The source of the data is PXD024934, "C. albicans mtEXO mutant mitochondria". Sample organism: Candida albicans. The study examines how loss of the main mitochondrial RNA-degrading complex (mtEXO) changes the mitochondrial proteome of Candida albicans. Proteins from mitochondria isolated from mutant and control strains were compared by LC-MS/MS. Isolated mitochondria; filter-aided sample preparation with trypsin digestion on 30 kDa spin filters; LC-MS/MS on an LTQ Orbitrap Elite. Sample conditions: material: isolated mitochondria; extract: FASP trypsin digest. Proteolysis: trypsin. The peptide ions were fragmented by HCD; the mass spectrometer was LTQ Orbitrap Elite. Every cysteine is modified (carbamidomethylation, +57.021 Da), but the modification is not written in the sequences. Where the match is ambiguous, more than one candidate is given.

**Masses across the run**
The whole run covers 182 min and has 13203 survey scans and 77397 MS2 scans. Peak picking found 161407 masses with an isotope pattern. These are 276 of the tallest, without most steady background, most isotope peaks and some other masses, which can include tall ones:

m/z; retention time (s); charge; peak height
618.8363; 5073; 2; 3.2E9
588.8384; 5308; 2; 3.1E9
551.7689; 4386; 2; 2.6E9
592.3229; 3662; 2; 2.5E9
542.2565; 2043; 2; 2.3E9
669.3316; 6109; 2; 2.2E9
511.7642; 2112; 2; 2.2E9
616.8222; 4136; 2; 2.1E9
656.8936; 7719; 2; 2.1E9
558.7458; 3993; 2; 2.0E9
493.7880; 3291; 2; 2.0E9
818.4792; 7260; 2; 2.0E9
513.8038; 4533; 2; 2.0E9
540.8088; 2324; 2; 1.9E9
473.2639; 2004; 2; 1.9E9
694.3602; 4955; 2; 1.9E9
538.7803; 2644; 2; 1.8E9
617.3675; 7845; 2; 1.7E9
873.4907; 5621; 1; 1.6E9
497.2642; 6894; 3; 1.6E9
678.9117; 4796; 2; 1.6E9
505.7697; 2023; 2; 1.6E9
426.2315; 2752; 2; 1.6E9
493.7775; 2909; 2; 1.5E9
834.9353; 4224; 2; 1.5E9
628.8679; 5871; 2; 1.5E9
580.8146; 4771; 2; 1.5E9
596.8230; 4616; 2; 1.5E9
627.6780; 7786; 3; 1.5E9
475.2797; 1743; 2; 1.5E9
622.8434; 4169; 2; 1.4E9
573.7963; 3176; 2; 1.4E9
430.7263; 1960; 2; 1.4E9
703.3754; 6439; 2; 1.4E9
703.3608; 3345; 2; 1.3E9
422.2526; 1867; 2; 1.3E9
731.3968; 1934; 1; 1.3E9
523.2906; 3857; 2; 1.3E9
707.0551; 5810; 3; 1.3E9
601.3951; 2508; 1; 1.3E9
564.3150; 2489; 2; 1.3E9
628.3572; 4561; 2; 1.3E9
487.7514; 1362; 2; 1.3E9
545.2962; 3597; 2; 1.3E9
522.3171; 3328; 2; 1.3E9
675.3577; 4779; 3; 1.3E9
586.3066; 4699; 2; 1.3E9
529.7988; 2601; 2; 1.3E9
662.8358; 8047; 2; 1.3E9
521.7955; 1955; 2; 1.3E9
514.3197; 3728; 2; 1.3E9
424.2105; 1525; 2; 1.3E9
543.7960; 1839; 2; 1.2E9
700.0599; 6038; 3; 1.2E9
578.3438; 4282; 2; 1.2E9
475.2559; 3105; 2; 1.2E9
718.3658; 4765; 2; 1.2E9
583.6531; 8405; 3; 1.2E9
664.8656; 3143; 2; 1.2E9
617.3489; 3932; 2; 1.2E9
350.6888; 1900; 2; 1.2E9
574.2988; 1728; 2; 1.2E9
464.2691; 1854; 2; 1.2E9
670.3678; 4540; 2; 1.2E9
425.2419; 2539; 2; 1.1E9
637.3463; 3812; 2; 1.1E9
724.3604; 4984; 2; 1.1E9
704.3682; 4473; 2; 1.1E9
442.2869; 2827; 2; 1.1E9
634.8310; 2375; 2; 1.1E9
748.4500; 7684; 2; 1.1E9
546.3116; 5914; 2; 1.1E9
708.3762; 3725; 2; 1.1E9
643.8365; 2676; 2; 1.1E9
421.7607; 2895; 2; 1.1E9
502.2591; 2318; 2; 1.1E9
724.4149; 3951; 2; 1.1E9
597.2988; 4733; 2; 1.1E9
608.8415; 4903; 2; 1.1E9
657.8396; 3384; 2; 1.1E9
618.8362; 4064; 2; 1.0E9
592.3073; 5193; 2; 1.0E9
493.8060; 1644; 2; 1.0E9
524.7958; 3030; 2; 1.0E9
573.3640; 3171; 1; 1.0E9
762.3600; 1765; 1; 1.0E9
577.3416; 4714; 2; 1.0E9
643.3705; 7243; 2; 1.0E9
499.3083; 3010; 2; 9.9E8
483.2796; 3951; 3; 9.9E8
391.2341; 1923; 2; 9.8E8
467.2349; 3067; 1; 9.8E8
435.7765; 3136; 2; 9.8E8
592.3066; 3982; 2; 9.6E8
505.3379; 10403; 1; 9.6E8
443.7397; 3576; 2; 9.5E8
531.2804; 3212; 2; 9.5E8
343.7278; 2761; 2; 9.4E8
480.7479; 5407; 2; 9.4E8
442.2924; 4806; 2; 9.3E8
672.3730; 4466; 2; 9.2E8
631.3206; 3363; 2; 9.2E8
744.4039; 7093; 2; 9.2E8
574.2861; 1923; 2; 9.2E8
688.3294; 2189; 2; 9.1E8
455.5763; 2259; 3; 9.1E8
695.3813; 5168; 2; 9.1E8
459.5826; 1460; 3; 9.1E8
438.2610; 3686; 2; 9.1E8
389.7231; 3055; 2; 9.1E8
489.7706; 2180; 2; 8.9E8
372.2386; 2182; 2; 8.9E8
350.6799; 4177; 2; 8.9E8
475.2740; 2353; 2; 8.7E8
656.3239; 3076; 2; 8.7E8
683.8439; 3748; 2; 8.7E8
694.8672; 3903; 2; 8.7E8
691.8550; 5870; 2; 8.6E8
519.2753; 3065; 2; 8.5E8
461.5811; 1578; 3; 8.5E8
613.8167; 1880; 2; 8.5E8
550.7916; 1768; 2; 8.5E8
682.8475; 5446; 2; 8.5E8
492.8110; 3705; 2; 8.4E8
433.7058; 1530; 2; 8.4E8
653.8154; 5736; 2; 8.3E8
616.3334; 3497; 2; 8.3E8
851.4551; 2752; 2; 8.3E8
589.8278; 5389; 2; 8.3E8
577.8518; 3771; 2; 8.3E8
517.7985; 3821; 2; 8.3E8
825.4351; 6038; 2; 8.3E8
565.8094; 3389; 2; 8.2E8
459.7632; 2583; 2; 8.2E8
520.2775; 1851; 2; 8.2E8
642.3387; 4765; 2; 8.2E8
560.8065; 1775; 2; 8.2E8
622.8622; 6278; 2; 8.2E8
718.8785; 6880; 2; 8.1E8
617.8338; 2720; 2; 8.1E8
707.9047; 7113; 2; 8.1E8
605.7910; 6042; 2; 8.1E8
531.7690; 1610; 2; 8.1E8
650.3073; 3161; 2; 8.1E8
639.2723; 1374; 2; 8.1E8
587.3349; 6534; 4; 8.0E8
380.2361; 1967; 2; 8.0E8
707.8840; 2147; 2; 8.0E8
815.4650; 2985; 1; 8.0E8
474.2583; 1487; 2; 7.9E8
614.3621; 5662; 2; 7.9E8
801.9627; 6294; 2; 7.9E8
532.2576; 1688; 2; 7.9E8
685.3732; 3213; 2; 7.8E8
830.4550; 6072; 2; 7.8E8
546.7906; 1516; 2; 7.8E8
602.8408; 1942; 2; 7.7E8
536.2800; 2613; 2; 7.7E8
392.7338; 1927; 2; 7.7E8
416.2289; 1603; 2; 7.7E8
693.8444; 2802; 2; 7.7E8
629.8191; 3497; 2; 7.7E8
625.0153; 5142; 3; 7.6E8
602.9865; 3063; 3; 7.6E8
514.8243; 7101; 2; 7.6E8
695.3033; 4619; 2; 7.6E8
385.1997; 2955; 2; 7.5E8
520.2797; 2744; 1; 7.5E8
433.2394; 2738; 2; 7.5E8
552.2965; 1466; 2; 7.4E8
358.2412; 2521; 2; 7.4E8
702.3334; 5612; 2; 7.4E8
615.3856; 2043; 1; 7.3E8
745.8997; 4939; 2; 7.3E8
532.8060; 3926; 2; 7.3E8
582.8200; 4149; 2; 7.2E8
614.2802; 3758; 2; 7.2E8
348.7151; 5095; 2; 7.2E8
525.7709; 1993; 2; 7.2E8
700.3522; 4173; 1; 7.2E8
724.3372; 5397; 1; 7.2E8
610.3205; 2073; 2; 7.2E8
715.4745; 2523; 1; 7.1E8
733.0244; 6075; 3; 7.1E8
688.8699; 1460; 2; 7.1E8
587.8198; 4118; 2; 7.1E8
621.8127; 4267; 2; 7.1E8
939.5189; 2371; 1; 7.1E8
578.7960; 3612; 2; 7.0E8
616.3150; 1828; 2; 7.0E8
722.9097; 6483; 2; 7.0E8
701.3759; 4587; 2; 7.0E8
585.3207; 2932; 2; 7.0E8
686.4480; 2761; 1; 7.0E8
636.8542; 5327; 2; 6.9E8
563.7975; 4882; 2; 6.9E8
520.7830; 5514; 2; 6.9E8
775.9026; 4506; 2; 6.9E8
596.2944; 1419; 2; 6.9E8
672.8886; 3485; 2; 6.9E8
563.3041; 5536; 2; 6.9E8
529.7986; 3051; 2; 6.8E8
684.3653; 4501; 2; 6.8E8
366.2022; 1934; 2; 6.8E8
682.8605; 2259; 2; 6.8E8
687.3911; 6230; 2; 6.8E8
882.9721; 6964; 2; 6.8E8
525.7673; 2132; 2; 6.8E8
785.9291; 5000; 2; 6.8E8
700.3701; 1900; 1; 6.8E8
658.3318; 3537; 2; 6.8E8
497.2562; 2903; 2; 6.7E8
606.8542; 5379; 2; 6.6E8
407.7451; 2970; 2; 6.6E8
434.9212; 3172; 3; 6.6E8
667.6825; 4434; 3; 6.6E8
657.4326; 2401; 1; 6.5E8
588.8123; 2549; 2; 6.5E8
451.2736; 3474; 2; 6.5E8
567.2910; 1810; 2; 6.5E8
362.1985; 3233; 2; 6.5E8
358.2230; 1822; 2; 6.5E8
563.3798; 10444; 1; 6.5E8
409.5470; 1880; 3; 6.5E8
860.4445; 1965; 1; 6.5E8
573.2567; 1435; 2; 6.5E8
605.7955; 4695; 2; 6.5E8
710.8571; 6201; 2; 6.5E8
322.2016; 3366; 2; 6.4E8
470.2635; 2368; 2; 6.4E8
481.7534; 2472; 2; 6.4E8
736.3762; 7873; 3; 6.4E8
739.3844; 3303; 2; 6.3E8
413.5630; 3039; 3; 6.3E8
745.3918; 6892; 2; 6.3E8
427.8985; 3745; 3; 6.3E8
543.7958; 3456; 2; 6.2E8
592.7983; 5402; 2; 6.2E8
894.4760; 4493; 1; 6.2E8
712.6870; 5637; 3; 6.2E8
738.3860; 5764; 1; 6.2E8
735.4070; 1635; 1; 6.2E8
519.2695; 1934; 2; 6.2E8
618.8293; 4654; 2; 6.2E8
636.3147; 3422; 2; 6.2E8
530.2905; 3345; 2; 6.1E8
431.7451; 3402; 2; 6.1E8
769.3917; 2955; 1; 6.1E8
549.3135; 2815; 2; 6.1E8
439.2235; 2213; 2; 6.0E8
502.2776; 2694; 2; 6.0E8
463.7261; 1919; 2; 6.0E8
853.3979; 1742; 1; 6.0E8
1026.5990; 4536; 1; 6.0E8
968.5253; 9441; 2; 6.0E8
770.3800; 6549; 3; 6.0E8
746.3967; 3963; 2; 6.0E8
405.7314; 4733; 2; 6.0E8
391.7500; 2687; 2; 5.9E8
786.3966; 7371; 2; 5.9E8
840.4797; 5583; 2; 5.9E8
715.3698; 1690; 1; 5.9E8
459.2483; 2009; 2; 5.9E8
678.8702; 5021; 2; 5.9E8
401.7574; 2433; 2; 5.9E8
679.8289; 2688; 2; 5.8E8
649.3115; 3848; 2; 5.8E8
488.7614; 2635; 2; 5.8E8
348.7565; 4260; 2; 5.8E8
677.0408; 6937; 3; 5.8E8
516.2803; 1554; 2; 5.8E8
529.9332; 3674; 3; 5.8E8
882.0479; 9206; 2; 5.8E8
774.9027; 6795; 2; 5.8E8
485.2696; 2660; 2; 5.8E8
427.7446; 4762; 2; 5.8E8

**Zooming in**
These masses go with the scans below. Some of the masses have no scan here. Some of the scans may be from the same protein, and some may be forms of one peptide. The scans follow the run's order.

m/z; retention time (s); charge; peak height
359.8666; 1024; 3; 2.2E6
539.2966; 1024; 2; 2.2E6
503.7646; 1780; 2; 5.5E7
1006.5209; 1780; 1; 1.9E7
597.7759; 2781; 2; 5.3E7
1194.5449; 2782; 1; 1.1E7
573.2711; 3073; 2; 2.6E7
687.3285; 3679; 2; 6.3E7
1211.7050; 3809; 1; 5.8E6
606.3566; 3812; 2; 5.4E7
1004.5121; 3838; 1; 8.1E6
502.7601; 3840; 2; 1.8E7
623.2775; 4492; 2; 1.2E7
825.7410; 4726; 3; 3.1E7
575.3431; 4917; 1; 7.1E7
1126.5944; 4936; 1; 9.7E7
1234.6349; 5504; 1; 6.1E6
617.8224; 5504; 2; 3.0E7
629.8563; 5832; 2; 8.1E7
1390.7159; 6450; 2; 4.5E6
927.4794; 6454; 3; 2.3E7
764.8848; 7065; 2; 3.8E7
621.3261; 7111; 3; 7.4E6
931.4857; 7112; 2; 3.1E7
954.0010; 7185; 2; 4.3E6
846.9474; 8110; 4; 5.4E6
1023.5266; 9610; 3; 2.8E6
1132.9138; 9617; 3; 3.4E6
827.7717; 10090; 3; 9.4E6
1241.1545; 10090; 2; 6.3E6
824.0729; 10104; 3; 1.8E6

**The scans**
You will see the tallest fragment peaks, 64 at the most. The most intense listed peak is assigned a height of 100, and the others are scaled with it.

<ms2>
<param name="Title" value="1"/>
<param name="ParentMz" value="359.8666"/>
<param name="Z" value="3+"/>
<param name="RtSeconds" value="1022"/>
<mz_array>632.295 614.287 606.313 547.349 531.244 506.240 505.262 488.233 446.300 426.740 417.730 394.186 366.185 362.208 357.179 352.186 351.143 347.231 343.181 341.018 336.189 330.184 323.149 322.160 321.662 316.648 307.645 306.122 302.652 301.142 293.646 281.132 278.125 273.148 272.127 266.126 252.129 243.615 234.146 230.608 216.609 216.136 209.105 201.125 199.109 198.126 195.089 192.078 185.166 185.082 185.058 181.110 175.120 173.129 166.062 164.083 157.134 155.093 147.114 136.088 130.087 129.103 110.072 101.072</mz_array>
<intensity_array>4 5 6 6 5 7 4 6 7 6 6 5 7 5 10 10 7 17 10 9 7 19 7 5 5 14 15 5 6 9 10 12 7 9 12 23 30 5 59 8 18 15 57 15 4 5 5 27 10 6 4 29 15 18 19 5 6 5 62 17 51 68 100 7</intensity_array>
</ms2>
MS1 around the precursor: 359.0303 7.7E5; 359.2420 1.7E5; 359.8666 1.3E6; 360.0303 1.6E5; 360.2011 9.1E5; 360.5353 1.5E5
Candidate sequences: {"AHQGHTVISK": "99%"}
From: Acetyl-CoA carboxylase (ACC1, A0A1D8PRR7)
Explained peaks: y1 at 147.114, y2 at 234.146, y3 at 347.231, y4 at 446.300, y5 at 547.349, y9+++ at 336.189, b2 at 209.105, b4 at 394.186, b5 at 531.244, b5++ at 266.126, b6 at 632.295, b6++ at 316.648, b7++ at 366.185, y1-H2O at 129.103, y1-NH3 at 130.087, y2-H2O at 216.136, b6-H2O at 614.287, b6-H2O++ at 307.645, b7-H2O++ at 357.179, a2 at 181.110, int TV-CO at 173.129, int GH at 195.089, int TV at 201.125, int HQG at 323.149, Q immonium at 101.072, H immonium at 110.072

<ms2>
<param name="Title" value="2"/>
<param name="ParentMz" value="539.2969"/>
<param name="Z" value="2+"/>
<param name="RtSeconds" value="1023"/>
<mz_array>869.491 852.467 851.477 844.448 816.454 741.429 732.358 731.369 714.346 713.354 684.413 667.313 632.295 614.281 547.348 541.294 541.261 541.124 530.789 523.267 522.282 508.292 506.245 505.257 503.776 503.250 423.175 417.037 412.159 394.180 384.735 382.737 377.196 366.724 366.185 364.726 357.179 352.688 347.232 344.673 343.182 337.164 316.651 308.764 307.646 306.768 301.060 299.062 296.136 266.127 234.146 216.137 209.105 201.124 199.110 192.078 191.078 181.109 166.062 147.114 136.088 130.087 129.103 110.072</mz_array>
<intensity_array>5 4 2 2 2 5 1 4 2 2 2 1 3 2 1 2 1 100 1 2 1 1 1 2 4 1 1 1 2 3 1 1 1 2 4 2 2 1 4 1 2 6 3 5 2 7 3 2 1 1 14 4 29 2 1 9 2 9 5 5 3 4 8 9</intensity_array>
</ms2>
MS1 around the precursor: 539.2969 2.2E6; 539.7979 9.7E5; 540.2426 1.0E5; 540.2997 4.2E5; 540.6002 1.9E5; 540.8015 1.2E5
The same neutral mass as scan 1, in a different charge state and at about the same time. The peaks in common include that scan's b5++, b6, b6++, b7++, y1, y2, y3 and y5.
Candidate sequences: {"AHQGHTVISK": "99%"}
From: Acetyl-CoA carboxylase (ACC1, A0A1D8PRR7)
Explained peaks: y1 at 147.114, y2 at 234.146, y3 at 347.232, y5 at 547.348, y6 at 684.413, y7 at 741.429, y8 at 869.491, y9++ at 503.776, b2 at 209.105, b3 at 337.164, b5++ at 266.127, b6 at 632.295, b6++ at 316.651, b7 at 731.369, b7++ at 366.185, b8 at 844.448, y1-H2O at 129.103, y1-NH3 at 130.087, y2-H2O at 216.137, y8-H2O at 851.477, y8-NH3 at 852.467, b6-H2O at 614.281, b6-H2O++ at 307.646, b7-H2O at 713.354, b7-H2O++ at 357.179, a2 at 181.109, a8 at 816.454, precursor-NH3++ at 530.789, int TV at 201.124, int GHT at 296.136, H immonium at 110.072

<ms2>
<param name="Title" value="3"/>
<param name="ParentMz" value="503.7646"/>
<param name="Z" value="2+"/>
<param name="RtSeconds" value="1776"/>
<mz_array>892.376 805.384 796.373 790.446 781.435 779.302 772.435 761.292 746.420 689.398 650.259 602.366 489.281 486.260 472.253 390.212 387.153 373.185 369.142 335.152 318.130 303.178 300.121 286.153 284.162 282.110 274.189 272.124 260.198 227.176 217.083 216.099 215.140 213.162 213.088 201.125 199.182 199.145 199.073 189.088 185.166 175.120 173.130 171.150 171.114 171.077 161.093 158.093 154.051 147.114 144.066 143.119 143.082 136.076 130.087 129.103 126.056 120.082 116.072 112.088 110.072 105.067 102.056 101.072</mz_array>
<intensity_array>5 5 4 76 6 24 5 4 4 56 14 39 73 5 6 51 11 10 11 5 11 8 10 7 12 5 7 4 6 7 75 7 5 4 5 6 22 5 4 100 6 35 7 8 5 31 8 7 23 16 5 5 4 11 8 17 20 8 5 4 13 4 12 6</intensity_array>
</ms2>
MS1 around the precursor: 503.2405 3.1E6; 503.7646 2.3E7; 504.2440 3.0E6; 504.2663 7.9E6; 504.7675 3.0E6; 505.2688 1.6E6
Candidate sequences: {"SETSLVSQR": "99%"}
From: Acetyl-CoA carboxylase (ACC1, A0A1D8PRR7)
Explained peaks: y1 at 175.120, y2 at 303.178, y3 at 390.212, y4 at 489.281, y5 at 602.366, y6 at 689.398, y7 at 790.446, b2 at 217.083, b3 at 318.130, y1-NH3 at 158.093, y2-NH3 at 286.153, y3-NH3 at 373.185, y4-NH3 at 472.253, y7-H2O at 772.435, b2-H2O at 199.073, b3-H2O at 300.121, b4-H2O at 387.153, a2 at 189.088, int SL-CO at 173.130, int LV-CO at 185.166, int SL at 201.125, int LV at 213.162, int SQ at 216.099, Q immonium at 101.072, E immonium at 102.056, R-NH3 immonium at 112.088

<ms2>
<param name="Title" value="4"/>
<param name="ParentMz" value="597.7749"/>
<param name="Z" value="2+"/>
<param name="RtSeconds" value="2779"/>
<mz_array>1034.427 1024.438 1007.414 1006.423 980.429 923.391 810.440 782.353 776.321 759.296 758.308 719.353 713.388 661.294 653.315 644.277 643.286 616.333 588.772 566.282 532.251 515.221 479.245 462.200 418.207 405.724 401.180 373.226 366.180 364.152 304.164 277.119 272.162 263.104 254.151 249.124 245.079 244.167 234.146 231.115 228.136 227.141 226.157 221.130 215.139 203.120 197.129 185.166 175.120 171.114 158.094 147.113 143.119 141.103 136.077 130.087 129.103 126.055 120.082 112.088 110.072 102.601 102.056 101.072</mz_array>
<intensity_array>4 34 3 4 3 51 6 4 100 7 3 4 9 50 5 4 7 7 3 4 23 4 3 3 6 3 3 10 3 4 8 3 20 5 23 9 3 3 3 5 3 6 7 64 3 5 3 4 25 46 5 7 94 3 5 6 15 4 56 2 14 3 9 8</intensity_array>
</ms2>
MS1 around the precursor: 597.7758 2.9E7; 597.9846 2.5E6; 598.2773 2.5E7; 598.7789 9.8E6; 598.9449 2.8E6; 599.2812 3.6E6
Candidate sequences: {"GLTFDENNER": "99%"}
From: Tetratricopeptide repeat family protein (FOB64_002753, A0A8H6BY99)
Explained peaks: y1 at 175.120, y2 at 304.164, y3 at 418.207, y4 at 532.251, y5 at 661.294, y6 at 776.321, y7 at 923.391, y7++ at 462.200, y8 at 1024.438, b2 at 171.114, b3 at 272.162, y1-NH3 at 158.094, y3-NH3 at 401.180, y4-NH3 at 515.221, y5-H2O at 643.286, y6-H2O at 758.308, y6-NH3 at 759.296, y8-H2O at 1006.423, y8-NH3 at 1007.414, b3-H2O at 254.151, a2 at 143.119, a3 at 244.167, precursor-H2O++ at 588.772, int LT-H2O at 197.129, int LT at 215.139, int TF-CO at 221.130, int TF-H2O at 231.115, int DE at 245.079, int TF at 249.124, int FD at 263.104, int TFD at 364.152, E immonium at 102.056, R-NH3 immonium at 112.088, F immonium at 120.082

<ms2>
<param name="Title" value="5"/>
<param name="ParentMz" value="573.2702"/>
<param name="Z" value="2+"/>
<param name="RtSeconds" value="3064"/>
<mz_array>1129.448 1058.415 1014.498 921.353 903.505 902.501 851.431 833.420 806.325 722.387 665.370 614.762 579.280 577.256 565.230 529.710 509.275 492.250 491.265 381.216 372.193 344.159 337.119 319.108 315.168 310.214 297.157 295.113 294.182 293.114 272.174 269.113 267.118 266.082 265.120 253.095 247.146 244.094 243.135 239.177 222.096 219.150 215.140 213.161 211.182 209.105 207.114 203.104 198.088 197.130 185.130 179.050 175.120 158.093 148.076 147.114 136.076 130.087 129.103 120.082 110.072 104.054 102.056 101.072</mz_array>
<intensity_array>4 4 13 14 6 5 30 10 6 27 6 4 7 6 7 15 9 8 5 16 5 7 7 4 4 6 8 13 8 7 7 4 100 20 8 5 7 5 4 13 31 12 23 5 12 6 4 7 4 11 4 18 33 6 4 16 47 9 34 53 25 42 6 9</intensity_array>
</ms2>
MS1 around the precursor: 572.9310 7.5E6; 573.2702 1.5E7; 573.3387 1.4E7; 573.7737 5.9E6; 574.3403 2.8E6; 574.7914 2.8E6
Candidate sequences: {"MYEGGVQSFK": "99%"}
From: Tetratricopeptide repeat family protein (FOB64_002753, A0A8H6BY99)
Explained peaks: y1 at 147.114, y2 at 294.182, y3 at 381.216, y4 at 509.275, y6 at 665.370, y7 at 722.387, y8 at 851.431, y9 at 1014.498, b2 at 295.113, y1-H2O at 129.103, y1-NH3 at 130.087, y4-H2O at 491.265, y4-NH3 at 492.250, y8-H2O at 833.420, a2 at 267.118, int EGG at 244.094, int YE-CO at 265.120, int YE at 293.114, int VQS-H2O at 297.157, int VQS at 315.168, int GVQS at 372.193, Q immonium at 101.072, E immonium at 102.056, M immonium at 104.054, F immonium at 120.082, Y immonium at 136.076

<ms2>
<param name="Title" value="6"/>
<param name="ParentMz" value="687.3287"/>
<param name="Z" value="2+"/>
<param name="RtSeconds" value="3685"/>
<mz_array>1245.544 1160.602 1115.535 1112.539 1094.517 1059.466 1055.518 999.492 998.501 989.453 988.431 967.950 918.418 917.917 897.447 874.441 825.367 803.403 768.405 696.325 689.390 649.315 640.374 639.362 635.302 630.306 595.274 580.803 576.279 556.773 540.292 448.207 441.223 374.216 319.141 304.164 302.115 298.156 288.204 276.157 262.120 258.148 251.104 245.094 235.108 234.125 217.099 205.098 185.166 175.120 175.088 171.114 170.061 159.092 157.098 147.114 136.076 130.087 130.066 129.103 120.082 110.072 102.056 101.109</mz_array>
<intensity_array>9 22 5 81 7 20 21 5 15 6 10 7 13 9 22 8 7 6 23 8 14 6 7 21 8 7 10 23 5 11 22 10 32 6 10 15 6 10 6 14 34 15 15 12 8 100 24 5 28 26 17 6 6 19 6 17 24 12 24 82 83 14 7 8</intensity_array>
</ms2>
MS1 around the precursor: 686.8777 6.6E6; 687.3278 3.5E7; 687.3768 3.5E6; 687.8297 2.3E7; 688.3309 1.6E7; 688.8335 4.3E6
Candidate sequences: {"KWAYETFGDEK": "99%"}
From: Acetyl-CoA carboxylase (ACC1, A0A1D8PRR7)
Explained peaks: y1 at 147.114, y2 at 276.157, y4 at 448.207, y5 at 595.274, y6 at 696.325, y7 at 825.367, y8 at 988.431, y9 at 1059.466, y10 at 1245.544, y1-H2O at 129.103, y1-NH3 at 130.087, y2-H2O at 258.148, b2-NH3 at 298.156, a1 at 101.109, E immonium at 102.056, F immonium at 120.082, Y immonium at 136.076, W immonium at 159.092

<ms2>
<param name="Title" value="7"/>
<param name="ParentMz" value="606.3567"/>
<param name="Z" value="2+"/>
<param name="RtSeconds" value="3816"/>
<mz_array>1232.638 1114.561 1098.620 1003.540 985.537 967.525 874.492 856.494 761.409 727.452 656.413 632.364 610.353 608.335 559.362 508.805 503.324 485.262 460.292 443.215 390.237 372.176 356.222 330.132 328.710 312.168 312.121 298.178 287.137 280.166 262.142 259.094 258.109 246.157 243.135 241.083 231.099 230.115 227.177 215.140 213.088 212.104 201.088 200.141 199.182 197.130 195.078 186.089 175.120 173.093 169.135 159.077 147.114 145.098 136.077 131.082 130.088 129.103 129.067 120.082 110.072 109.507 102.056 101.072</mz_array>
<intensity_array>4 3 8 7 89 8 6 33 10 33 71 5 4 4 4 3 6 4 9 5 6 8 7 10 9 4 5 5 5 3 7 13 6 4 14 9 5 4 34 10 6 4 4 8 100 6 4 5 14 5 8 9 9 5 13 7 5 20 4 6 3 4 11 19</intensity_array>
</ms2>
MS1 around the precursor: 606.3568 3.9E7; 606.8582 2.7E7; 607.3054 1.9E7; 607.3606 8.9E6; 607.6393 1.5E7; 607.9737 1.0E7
Candidate sequences: {"IIEEAPVTIAR": "99%"}
From: Acetyl-CoA carboxylase (ACC1, A0A1D8PRR7)
Explained peaks: y1 at 175.120, y2 at 246.157, y4 at 460.292, y5 at 559.362, y6 at 656.413, y6++ at 328.710, y7 at 727.452, y8 at 856.494, y9 at 985.537, y10 at 1098.620, b2 at 227.177, b3 at 356.222, b4 at 485.262, y9-H2O at 967.525, a2 at 199.182, int PV-CO at 169.135, int EA-CO at 173.093, int PV at 197.130, int EA at 201.088, int TI at 215.140, int EE-CO at 231.099, int EE-H2O at 241.083, int IE at 243.135, int EE at 259.094, int PVT-H2O at 280.166, int PVT at 298.178, int EEA-H2O at 312.121, int EEA at 330.132, int IEE at 372.176, int IEEA at 443.215, E immonium at 102.056

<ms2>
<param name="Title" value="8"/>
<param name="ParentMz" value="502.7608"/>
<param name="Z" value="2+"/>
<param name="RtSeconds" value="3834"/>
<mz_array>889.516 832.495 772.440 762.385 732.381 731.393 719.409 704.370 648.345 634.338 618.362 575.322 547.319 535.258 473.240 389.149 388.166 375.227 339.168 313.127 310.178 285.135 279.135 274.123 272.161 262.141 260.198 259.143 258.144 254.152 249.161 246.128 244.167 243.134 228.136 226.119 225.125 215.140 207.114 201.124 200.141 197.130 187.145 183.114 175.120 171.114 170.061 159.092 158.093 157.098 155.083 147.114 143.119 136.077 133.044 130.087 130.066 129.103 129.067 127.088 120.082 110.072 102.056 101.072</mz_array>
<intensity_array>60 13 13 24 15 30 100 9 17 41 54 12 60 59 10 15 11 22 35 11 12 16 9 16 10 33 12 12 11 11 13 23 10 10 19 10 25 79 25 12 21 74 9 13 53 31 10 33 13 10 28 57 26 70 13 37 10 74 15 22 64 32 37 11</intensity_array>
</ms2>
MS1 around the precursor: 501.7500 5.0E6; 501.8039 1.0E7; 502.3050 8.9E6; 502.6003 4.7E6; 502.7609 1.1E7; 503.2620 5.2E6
Candidate sequences: {"ELNICLDK": "99%"}
From: Tetratricopeptide repeat family protein (FOB64_002753, A0A8H6BY99)
Explained peaks: y1 at 147.114, y2 at 262.141, y3 at 375.227, y4 at 535.258, y5 at 648.345, y6 at 762.385, b2 at 243.134, y1-H2O at 129.103, y1-NH3 at 130.087, b2-H2O at 225.125, b3-H2O at 339.168, a1 at 102.056, a2 at 215.140, int NIC at 388.166, int CLD at 389.149, C(cam) immonium at 133.044
Likely co-fragmented peptide: IGITASALTR [z=2] - b2 at 171.114, y1 at 175.120, y5 at 547.319, y6 at 618.362, y7 at 719.409, y8 at 832.495, y9 at 889.516

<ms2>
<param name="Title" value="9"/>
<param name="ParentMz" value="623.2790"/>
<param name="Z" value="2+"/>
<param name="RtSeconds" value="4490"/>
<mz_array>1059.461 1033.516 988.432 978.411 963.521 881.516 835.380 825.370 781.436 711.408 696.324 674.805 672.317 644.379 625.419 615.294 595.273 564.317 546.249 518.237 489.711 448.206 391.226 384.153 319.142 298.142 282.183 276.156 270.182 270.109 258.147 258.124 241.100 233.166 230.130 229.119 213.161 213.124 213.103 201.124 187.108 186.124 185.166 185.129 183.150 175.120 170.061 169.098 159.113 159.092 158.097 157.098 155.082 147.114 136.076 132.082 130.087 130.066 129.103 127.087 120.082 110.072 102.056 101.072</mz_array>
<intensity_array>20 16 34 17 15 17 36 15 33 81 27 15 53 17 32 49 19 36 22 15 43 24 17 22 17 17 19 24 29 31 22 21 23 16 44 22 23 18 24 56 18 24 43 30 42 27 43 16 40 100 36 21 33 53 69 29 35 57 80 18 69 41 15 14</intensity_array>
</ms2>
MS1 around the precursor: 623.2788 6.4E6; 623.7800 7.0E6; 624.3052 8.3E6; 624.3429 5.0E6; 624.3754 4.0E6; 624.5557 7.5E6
Compared with scan 6, the neutral mass is about 128.10 Da lighter. The peaks in common include scan 6's y1, y2, y4, y5, y6, y7, y8 and y9.
Candidate sequences: {"WAYETFGDEK": "99%"}
From: Acetyl-CoA carboxylase (ACC1, A0A1D8PRR7)
Explained peaks: y1 at 147.114, y2 at 276.156, y4 at 448.206, y5 at 595.273, y5++ at 298.142, y6 at 696.324, y7 at 825.370, y8 at 988.432, y9 at 1059.461, b2 at 258.124, y1-H2O at 129.103, y1-NH3 at 130.087, y2-H2O at 258.147, a2 at 230.130, E immonium at 102.056, F immonium at 120.082, Y immonium at 136.076, W immonium at 159.092

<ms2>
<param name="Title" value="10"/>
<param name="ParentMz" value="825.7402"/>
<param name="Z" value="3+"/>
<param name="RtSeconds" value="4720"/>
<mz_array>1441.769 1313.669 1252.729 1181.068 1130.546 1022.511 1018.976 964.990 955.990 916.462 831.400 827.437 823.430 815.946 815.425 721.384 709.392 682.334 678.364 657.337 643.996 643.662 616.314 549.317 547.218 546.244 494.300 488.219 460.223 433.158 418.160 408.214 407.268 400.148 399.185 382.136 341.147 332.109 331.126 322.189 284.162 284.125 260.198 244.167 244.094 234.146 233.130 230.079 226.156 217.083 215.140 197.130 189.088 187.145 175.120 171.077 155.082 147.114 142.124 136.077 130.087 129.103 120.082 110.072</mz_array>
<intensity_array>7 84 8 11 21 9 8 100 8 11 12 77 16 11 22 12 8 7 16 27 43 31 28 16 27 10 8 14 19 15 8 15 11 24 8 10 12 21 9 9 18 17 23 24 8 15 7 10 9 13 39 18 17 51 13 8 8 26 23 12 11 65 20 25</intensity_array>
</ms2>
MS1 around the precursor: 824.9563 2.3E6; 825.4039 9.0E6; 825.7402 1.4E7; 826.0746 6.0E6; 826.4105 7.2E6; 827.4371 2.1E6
Candidate sequences: {"ITSEDPGEGFKPSGGSLHELNFR selected as M+1": "99%"}
From: Acetyl-CoA carboxylase (ACC1, A0A1D8PRR7)
Explained peaks: y1 at 175.120, y2 at 322.189, y4 at 549.317, y5 at 678.364, y6 at 815.425, y6++ at 408.214, y12 at 1313.669, y12++ at 657.337, y13 at 1441.769, y13++ at 721.384, y15++ at 823.430, y17++ at 916.462, y18++ at 964.990, y19++ at 1022.511, y21++ at 1130.546, y22++ at 1181.068, b2 at 215.140, b5 at 546.244, y18-H2O++ at 955.990, b2-H2O at 197.130, b3-H2O at 284.162, a2 at 187.145, int PG at 155.082, int TS-H2O at 171.077, int TS at 189.088, int SE at 217.083, int KP at 226.156, int GEG at 244.094, int PGE at 284.125, int SED at 332.109, int PGEG at 341.147, int TSED at 433.158, int PGEGF at 488.219, int PGEGFK at 616.314, H immonium at 110.072, F immonium at 120.082

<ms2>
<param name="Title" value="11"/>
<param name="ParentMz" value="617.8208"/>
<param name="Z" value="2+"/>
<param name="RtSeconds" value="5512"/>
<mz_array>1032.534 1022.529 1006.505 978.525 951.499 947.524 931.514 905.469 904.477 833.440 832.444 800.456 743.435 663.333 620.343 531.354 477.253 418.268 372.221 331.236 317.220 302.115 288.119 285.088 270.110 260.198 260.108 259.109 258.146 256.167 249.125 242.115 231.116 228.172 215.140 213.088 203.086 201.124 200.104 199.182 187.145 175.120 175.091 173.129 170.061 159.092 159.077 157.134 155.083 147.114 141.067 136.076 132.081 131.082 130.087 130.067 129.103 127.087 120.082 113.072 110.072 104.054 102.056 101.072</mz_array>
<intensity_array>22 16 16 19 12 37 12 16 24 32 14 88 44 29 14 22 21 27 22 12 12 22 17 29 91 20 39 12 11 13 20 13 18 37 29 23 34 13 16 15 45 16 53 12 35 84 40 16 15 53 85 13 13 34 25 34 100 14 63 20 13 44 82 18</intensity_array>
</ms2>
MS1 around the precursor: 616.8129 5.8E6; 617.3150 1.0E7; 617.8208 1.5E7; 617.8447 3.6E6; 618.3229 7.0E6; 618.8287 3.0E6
Candidate sequences: {"GTEFGPDLSALK": "99%"}
From: Tetratricopeptide repeat family protein (FOB64_002753, A0A8H6BY99)
Explained peaks: y1 at 147.114, y2 at 260.198, y3 at 331.236, y4 at 418.268, y5 at 531.354, y7 at 743.435, y7++ at 372.221, y8 at 800.456, y9 at 947.524, b2 at 159.077, b3 at 288.119, y1-H2O at 129.103, y1-NH3 at 130.087, b2-H2O at 141.067, b3-H2O at 270.110, a2 at 131.082, E immonium at 102.056, F immonium at 120.082

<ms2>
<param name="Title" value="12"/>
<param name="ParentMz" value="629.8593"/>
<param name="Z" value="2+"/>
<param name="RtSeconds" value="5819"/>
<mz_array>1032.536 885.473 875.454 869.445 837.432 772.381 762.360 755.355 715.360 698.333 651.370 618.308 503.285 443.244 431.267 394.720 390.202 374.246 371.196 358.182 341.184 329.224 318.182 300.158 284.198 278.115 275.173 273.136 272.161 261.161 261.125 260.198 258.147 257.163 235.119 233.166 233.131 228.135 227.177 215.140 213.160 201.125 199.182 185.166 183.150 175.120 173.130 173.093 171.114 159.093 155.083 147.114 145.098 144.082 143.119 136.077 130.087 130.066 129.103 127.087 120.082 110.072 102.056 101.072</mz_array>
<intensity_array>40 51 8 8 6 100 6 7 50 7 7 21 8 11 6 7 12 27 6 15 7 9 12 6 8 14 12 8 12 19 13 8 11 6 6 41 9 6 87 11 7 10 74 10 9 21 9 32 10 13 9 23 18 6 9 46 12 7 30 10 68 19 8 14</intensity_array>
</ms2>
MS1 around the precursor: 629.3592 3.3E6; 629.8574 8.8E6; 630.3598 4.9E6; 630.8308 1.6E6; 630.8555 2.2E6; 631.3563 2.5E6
Candidate sequences: {"IIFIGPPGSAMR": "85%", "none of these": "15%"}
From: Acetyl-CoA carboxylase (ACC1, A0A1D8PRR7)
Explained peaks: y1 at 175.120, y6 at 618.308, y7 at 715.360, y7++ at 358.182, y8 at 772.381, y9 at 885.473, y10 at 1032.536, b2 at 227.177, b3 at 374.246, y7-NH3 at 698.333, y8-NH3 at 755.355, a2 at 199.182, int GP-CO at 127.087, int IG-CO at 143.119, int GP at 155.083, int IG at 171.114, int IF-CO at 233.166, int IF at 261.161, int FIG at 318.182, int IFIG at 431.267, F immonium at 120.082

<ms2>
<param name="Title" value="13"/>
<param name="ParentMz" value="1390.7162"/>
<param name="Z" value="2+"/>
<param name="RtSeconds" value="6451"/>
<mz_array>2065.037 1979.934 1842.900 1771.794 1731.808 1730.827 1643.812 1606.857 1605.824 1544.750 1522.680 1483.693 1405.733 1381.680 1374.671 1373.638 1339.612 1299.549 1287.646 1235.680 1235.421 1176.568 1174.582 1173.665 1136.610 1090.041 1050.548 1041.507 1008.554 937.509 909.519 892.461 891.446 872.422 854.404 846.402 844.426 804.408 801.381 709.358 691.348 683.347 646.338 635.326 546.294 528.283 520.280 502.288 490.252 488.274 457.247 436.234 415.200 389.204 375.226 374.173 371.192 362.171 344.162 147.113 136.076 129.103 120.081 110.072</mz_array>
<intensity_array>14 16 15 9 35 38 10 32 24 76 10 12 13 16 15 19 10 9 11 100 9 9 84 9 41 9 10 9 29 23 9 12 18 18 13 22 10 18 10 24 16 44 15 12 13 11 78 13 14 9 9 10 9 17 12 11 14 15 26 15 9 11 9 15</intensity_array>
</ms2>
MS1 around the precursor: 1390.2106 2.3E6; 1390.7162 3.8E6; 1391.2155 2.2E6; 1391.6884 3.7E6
Candidate sequences: {"ISSTIVAQHAQVPCIPWSGTGVDEVK selected as M+1": "99%"}
From: Acetyl-CoA carboxylase (ACC1, A0A1D8PRR7)
Explained peaks: y1 at 147.113, y3 at 375.226, y4 at 490.252, y6 at 646.338, y8 at 804.408, y9 at 891.446, y11 at 1174.582, y12 at 1287.646, y14 at 1544.750, y15 at 1643.812, y17 at 1842.900, y18 at 1979.934, y20++ at 1090.041, b4 at 389.204, b5 at 502.288, b9 at 937.509, b10 at 1008.554, b11 at 1136.610, b12 at 1235.680, b15 at 1605.824, y1-H2O at 129.103, b4-H2O at 371.192, a9 at 909.519, precursor-NH3++ at 1381.680, int VAQH at 436.234, H immonium at 110.072

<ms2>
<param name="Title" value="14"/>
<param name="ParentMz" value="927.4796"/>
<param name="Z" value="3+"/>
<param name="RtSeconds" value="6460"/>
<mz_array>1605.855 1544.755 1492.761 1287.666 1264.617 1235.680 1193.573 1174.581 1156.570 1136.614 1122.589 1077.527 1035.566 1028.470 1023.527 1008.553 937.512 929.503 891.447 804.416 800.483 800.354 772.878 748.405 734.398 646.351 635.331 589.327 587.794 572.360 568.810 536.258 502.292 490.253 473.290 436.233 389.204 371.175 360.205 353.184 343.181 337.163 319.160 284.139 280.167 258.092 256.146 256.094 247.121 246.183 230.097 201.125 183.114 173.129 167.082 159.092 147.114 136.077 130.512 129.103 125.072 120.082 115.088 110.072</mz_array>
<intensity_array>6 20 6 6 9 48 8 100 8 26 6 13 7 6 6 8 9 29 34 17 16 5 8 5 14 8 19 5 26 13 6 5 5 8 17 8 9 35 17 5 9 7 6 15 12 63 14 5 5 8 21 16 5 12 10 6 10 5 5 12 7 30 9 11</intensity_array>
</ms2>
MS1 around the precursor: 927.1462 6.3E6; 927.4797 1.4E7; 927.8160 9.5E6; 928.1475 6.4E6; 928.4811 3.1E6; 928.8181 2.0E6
Candidate sequences: {"ISSTIVAQHAQVPCIPWSGTGVDEVK selected as M+1": "99%"}
From: Acetyl-CoA carboxylase (ACC1, A0A1D8PRR7)
Explained peaks: y1 at 147.114, y2 at 246.183, y4 at 490.253, y5 at 589.327, y8 at 804.416, y9 at 891.447, y10 at 1077.527, y11 at 1174.581, y11++ at 587.794, y12 at 1287.666, y14 at 1544.755, y14++ at 772.878, b2 at 201.125, b4 at 389.204, b5 at 502.292, b9 at 937.512, b10 at 1008.553, b11 at 1136.614, b11++ at 568.810, b12 at 1235.680, b14 at 1492.761, b15 at 1605.855, y1-H2O at 129.103, y11-H2O at 1156.570, y12-H2O++ at 635.331, b2-H2O at 183.114, a2 at 173.129, int PC-CO at 230.097, int PW-CO at 256.146, int PC at 258.092, int PW at 284.139, int AQH at 337.163, int PCI at 371.175, int VAQH at 436.233, H immonium at 110.072, W immonium at 159.092

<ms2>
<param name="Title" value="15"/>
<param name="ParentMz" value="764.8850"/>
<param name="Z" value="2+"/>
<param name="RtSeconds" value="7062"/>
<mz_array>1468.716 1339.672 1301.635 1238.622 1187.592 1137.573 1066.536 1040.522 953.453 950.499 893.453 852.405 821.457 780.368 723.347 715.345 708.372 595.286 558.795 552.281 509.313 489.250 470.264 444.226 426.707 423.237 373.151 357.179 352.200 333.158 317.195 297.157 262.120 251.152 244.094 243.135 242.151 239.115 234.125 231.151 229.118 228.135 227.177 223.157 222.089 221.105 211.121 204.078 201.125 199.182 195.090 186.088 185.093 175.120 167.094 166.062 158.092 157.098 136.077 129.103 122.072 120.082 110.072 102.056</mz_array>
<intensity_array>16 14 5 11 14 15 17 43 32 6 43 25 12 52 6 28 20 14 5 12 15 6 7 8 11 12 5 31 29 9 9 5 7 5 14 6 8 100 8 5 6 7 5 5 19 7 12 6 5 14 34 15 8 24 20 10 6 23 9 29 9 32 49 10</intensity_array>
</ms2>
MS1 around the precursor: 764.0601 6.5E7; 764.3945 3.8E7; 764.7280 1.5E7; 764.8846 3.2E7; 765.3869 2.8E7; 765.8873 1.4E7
Candidate sequences: {"GVANFFLGNYEAAR": "99%"}
From: Tetratricopeptide repeat family protein (FOB64_002753, A0A8H6BY99)
Explained peaks: y1 at 175.120, y3 at 317.195, y6 at 723.347, y7 at 780.368, y8 at 893.453, y9 at 1040.522, y10 at 1187.592, y11 at 1301.635, b2 at 157.098, b3 at 228.135, b5 at 489.250, y1-NH3 at 158.092, a2 at 129.103, int ANF at 333.158, E immonium at 102.056, F immonium at 120.082, Y immonium at 136.077
Likely co-fragmented peptide: THLQDLIETTALTHYETFR [z=3] - b2 at 239.115, b3 at 352.200, y3 at 423.237, y4 at 552.281, b5 at 595.286, b6 at 708.372, y5 at 715.345, b7 at 821.457, y6 at 852.405, b8 at 950.499, y7 at 953.453, y8 at 1066.536, y9 at 1137.573, y10 at 1238.622, y11 at 1339.672, y12 at 1468.716

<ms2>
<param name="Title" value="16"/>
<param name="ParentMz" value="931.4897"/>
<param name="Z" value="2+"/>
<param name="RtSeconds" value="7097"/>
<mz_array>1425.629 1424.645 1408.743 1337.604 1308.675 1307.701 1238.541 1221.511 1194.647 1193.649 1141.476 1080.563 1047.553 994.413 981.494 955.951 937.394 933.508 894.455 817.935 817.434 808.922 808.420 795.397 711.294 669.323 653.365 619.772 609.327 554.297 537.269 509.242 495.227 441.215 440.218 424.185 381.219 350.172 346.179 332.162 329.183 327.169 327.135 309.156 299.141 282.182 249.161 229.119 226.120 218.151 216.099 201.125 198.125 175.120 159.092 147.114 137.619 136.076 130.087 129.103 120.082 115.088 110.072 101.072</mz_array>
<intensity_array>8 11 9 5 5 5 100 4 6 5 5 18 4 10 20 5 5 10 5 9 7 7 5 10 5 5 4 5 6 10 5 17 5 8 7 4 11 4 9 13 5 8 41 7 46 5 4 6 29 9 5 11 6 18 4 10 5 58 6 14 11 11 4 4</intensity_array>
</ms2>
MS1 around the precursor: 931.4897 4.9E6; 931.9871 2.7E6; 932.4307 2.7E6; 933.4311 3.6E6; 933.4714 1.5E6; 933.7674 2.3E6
Candidate sequences: {"IDPQTNLVSVADDIYAK": "99%"}
From: Acetyl-CoA carboxylase (ACC1, A0A1D8PRR7)
Explained peaks: y1 at 147.114, y2 at 218.151, y3 at 381.219, y5 at 609.327, y7 at 795.397, y8 at 894.455, y9 at 981.494, y10 at 1080.563, y11 at 1193.649, y12 at 1307.701, y13 at 1408.743, y15++ at 817.434, b2 at 229.119, b6 at 669.323, y1-H2O at 129.103, y1-NH3 at 130.087, y15-H2O++ at 808.420, y15-NH3++ at 808.922, b5-H2O at 537.269, a2 at 201.125, int PQT-H2O at 309.156, int PQT at 327.169, int TNL at 329.183, int PQTN at 441.215, int PQTNL at 554.297, int PQTNLV at 653.365, Q immonium at 101.072, Y immonium at 136.076, y15++ isotope at 817.935, y11 isotope at 1194.647

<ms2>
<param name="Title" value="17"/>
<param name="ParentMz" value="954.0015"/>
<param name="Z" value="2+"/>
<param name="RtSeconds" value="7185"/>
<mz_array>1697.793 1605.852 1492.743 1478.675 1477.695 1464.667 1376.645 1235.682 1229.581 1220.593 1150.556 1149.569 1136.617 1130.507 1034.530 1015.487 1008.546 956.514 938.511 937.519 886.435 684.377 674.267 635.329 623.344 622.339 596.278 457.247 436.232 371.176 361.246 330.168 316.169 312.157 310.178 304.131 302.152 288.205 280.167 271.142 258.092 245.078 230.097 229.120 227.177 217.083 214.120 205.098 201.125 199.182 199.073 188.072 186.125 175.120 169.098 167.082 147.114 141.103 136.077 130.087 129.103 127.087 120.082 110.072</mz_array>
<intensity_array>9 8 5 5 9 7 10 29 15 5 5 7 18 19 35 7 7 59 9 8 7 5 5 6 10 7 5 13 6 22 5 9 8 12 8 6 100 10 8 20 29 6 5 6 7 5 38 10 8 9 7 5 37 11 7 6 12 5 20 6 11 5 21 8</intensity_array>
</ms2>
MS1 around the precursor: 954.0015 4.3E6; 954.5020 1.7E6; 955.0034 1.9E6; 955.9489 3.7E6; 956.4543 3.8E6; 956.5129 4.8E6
Candidate sequences: {"ISSTIVAQHAQVPCIPW": "99%"}
From: Acetyl-CoA carboxylase (ACC1, A0A1D8PRR7)
Explained peaks: y1 at 205.098, y2 at 302.152, b2 at 201.125, b9 at 937.519, b10 at 1008.546, b11 at 1136.617, b12 at 1235.682, b15 at 1605.852, int PCI at 371.176, int VAQH at 436.232, H immonium at 110.072

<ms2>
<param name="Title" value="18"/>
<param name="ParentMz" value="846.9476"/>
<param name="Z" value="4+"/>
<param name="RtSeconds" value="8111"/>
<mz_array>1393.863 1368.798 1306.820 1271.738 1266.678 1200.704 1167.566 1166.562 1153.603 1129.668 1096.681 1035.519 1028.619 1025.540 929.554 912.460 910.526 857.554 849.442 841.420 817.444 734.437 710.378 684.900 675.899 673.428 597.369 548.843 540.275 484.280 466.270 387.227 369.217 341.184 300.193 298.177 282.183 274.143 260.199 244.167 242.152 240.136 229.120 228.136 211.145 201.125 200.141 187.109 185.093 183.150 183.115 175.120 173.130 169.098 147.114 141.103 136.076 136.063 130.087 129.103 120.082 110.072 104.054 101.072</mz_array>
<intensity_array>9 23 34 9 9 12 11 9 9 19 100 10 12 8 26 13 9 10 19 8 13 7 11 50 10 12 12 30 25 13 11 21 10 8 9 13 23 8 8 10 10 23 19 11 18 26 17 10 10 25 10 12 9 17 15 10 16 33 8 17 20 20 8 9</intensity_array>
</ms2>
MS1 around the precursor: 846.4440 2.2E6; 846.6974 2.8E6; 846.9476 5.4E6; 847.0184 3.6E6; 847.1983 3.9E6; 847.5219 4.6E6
Candidate sequences: {"LQVEHPTTEMVTGVNLPAAQLQIAMGIPMHR selected as M+2": "85%", "none of these": "15%"}
From: Acetyl-CoA carboxylase (ACC1, A0A1D8PRR7)
Explained peaks: y1 at 175.120, y4 at 540.275, y6 at 710.378, y7 at 841.420, y8 at 912.460, y9 at 1025.540, y10 at 1153.603, y11 at 1266.678, y15++ at 817.444, b2 at 242.152, b9 at 1035.519, b10 at 1166.562, Q immonium at 101.072, M immonium at 104.054, H immonium at 110.072, b10 isotope at 1167.566

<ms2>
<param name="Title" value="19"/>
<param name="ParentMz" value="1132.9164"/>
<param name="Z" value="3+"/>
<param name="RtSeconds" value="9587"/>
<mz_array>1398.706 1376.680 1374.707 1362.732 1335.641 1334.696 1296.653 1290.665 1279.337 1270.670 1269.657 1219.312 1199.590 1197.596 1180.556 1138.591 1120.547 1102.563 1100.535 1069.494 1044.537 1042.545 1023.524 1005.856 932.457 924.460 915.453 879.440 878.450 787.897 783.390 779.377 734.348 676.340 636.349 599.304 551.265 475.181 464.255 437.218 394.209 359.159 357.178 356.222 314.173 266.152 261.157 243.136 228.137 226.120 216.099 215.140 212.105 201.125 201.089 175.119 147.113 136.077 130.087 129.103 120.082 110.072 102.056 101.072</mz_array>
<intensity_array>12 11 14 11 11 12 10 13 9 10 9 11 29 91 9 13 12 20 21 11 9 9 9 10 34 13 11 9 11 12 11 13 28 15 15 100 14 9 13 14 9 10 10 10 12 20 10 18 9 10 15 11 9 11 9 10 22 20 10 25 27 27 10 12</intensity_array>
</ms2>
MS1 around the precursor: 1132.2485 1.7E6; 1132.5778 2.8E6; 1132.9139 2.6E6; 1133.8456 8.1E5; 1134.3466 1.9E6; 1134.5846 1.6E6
Candidate sequences: {"LEIDQLNTLTQEIISQGSDVPPAPTPDNFNK selected as M+2": "85%", "none of these": "15%"}
From: Tetratricopeptide repeat family protein (FOB64_002753, A0A8H6BY99)
Explained peaks: y1 at 147.113, y2 at 261.157, y6 at 734.348, y8 at 932.457, y10 at 1100.535, y11 at 1197.596, y12 at 1296.653, b2 at 243.136, b3 at 356.222, b5 at 599.304, b11 at 1269.657, b12 at 1398.706, y1-H2O at 129.103, y1-NH3 at 130.087, y6-NH3++ at 359.159, y11-NH3 at 1180.556, b9-NH3 at 1023.524, a2 at 215.140, int IS at 201.125, int NT at 216.099, int LN at 228.137, int PPA at 266.152, int IDQ at 357.178, int PPAPT at 464.255, Q immonium at 101.072, E immonium at 102.056, F immonium at 120.082, b11 isotope at 1270.670

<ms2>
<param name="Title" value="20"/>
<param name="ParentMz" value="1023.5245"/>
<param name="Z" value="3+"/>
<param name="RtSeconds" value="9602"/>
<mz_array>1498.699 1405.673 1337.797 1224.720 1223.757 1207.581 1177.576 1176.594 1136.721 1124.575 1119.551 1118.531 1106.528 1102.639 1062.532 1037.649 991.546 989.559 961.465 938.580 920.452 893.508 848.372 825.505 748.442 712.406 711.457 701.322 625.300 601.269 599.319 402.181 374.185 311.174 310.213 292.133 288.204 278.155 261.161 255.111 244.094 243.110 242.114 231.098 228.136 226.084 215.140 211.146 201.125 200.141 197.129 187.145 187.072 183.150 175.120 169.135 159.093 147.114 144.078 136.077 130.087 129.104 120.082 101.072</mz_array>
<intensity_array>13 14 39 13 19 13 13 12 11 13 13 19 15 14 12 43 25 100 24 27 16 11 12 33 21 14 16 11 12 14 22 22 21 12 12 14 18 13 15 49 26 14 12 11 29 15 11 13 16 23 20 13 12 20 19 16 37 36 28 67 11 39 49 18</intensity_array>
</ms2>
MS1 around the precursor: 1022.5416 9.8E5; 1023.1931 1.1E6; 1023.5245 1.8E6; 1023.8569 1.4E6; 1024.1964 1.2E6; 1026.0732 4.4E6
Candidate sequences: {"VDDEKNFITLYNQAANEIPGSPIFIMK selected as M+1": "75%", "VDDEKNFITLYN(deam)QAANEIPGSPIFIMK": "10%", "none of these": "15%"}
From: Acetyl-CoA carboxylase (ACC1, A0A1D8PRR7), if the peptide is right
Explained peaks for the first candidate: y1 at 147.114, y2 at 278.155, y6 at 748.442, y9 at 989.559, y10 at 1102.639, b6 at 701.322, b7 at 848.372, b8 at 961.465, b9 at 1062.532, y1-H2O at 129.104, y1-NH3 at 130.087, int PGS at 242.114, int PGSPIF at 599.319, Q immonium at 101.072, F immonium at 120.082, Y immonium at 136.077

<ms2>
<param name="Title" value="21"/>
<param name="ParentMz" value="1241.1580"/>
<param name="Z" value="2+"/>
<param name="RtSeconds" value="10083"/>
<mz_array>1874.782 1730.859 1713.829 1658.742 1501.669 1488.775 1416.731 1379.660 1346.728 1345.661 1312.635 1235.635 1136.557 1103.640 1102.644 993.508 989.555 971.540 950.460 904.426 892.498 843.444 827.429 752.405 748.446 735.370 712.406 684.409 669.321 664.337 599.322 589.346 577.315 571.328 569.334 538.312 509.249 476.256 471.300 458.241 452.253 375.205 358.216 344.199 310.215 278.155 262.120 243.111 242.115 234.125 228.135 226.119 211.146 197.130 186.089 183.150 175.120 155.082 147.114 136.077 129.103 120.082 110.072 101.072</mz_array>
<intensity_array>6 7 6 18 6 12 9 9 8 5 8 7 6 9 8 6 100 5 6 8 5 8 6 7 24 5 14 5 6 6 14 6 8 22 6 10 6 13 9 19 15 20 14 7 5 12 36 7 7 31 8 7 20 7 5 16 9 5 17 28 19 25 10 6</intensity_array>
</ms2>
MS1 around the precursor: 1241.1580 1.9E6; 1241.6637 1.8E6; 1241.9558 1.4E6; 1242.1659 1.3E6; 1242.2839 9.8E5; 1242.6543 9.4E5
Candidate sequences: {"NFITLYNQAANEIPGSPIFIMK": "99%"}
From: Acetyl-CoA carboxylase (ACC1, A0A1D8PRR7)
Explained peaks: y1 at 147.114, y2 at 278.155, y4 at 538.312, y6 at 748.446, y8 at 892.498, y9 at 989.555, y10 at 1102.644, y13 at 1416.731, b2 at 262.120, b3 at 375.205, b4 at 476.256, b5 at 589.346, b6 at 752.405, b10 at 1136.557, b12 at 1379.660, y1-H2O at 129.103, y9-H2O at 971.540, b4-H2O at 458.241, b5-H2O at 571.328, b6-NH3 at 735.370, a2 at 234.125, int PG at 155.082, int IP-CO at 183.150, int AN at 186.089, int IP at 211.146, int PGS at 242.115, int NQ at 243.111, int PIF at 358.216, int PGSPI at 452.253, int PIFI at 471.300, int PGSPIF at 599.322, Q immonium at 101.072, F immonium at 120.082, Y immonium at 136.077, y10 isotope at 1103.640

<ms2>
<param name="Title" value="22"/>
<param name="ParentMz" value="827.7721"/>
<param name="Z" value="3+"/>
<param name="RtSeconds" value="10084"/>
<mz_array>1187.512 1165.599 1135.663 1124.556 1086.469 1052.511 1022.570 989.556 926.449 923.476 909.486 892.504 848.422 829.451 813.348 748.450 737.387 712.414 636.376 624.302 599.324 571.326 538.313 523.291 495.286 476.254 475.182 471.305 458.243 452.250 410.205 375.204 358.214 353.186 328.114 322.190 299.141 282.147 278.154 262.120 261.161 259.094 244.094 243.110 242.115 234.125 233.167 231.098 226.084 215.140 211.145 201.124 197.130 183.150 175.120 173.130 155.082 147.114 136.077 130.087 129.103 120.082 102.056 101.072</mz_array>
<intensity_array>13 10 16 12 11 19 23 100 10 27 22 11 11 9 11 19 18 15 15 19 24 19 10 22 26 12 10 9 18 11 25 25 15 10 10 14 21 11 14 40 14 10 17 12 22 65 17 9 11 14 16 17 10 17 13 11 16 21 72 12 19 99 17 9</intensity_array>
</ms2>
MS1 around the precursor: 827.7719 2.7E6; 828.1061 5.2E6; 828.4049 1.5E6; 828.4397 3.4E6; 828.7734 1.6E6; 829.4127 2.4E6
The same neutral mass as scan 21, at another charge and at about the same time. Recurring here: that scan's b3, b4, y1, y2, y4, y6, y8 and y9.
Candidate sequences: {"NFITLYNQAANEIPGSPIFIMK": "90%"}
From: Acetyl-CoA carboxylase (ACC1, A0A1D8PRR7)
Explained peaks: y1 at 147.114, y2 at 278.154, y4 at 538.313, y6 at 748.450, y8 at 892.504, y9 at 989.556, y9++ at 495.286, b2 at 262.120, b3 at 375.204, b4 at 476.254, y1-H2O at 129.103, y1-NH3 at 130.087, b4-H2O at 458.243, b5-H2O at 571.326, b7-H2O at 848.422, a2 at 234.125, int PG at 155.082, int IP-CO at 183.150, int IT-H2O at 197.130, int IP at 211.145, int IT at 215.140, int NE-H2O at 226.084, int FI-CO at 233.167, int PGS at 242.115, int NQ at 243.110, int NE at 244.094, int FI at 261.161, int PIF at 358.214, int PGSPI at 452.250, int PGSPIF at 599.324, Q immonium at 101.072, E immonium at 102.056, F immonium at 120.082, Y immonium at 136.077

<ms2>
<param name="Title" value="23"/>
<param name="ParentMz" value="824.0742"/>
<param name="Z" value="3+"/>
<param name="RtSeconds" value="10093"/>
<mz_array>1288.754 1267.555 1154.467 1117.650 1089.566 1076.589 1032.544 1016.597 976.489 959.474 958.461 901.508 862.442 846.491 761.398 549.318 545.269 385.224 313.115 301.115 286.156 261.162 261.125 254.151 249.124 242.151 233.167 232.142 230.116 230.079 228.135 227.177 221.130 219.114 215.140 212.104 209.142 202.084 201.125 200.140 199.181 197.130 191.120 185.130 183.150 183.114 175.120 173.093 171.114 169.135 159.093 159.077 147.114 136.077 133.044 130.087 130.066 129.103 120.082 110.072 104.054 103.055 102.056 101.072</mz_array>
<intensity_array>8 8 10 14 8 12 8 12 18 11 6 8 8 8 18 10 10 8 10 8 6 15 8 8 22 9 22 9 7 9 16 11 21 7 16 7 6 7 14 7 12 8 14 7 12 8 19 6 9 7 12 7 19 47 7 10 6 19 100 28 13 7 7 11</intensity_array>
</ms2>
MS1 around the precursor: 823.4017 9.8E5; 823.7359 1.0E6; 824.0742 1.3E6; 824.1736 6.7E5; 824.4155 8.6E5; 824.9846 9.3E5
Candidate sequences: {"AFNDADFLLNMQLNTPDNFLR selected as M+1": "85%", "none of these": "15%"}
From: Tetratricopeptide repeat family protein (FOB64_002753, A0A8H6BY99)
Explained peaks: y1 at 175.120, y4 at 549.318, y6 at 761.398, y7 at 862.442, y8 at 976.489, y9 at 1089.566, b2 at 219.114, a2 at 191.120, int NDA at 301.115, Q immonium at 101.072, M immonium at 104.054, F immonium at 120.082

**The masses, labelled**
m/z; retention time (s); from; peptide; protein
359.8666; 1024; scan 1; AHQGHTVISK; ACC1
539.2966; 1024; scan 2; AHQGHTVISK; ACC1
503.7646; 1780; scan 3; SETSLVSQR; ACC1
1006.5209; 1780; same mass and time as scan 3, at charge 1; SETSLVSQR; ACC1
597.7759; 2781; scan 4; GLTFDENNER; Tetratricopeptide repeat family protein (A0A8H6BY99)
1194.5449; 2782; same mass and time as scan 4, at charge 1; GLTFDENNER; Tetratricopeptide repeat family protein (A0A8H6BY99)
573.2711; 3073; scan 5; MYEGGVQSFK; Tetratricopeptide repeat family protein (A0A8H6BY99)
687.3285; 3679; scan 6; KWAYETFGDEK; ACC1
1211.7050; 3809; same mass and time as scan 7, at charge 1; IIEEAPVTIAR; ACC1
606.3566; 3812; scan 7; IIEEAPVTIAR; ACC1
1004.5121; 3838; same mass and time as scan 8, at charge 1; ELNICLDK; Tetratricopeptide repeat family protein (A0A8H6BY99)
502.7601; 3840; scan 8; ELNICLDK; Tetratricopeptide repeat family protein (A0A8H6BY99)
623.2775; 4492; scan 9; WAYETFGDEK; ACC1
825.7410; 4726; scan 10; ITSEDPGEGFKPSGGSLHELNFR selected as M+1; ACC1
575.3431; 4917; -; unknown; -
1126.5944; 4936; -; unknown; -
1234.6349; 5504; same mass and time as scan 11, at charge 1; GTEFGPDLSALK; Tetratricopeptide repeat family protein (A0A8H6BY99)
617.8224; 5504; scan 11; GTEFGPDLSALK; Tetratricopeptide repeat family protein (A0A8H6BY99)
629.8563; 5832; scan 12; IIFIGPPGSAMR; ACC1
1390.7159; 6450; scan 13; ISSTIVAQHAQVPCIPWSGTGVDEVK selected as M+1; ACC1
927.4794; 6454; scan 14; ISSTIVAQHAQVPCIPWSGTGVDEVK selected as M+1; ACC1
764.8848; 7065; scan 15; GVANFFLGNYEAAR; Tetratricopeptide repeat family protein (A0A8H6BY99)
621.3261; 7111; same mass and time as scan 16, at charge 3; IDPQTNLVSVADDIYAK; ACC1
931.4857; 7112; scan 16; IDPQTNLVSVADDIYAK; ACC1
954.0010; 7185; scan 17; ISSTIVAQHAQVPCIPW; ACC1
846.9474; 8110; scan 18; LQVEHPTTEMVTGVNLPAAQLQIAMGIPMHR selected as M+2; ACC1
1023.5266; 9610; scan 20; VDDEKNFITLYNQAANEIPGSPIFIMK selected as M+1 (uncertain); ACC1, if the peptide is right
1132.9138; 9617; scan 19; LEIDQLNTLTQEIISQGSDVPPAPTPDNFNK selected as M+2; Tetratricopeptide repeat family protein (A0A8H6BY99)
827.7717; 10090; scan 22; NFITLYNQAANEIPGSPIFIMK; ACC1
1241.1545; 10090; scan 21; NFITLYNQAANEIPGSPIFIMK; ACC1
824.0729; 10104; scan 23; AFNDADFLLNMQLNTPDNFLR selected as M+1; Tetratricopeptide repeat family protein (A0A8H6BY99)

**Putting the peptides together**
- Scans 1, 2, 3, 6, 7, 9, 10, 12, 13, 14, 16, 17, 18, 21 and 22: 12 peptides of Acetyl-CoA carboxylase (ACC1, A0A1D8PRR7). These scans cover residues 92-101, 120-130, 210-221, 227-269, 310-331, 368-378, 424-454, 478-486 and 499-521 of its 2271 residues. Scan 20 may belong here too.
- Scans 4, 5, 8, 11, 15, 19 and 23: 7 peptides of Tetratricopeptide repeat family protein (FOB64_002753, A0A8H6BY99). These scans cover residues 20-62, 71-80, 134-154, 156-169, 175-184 and 188-195 of its 204 residues.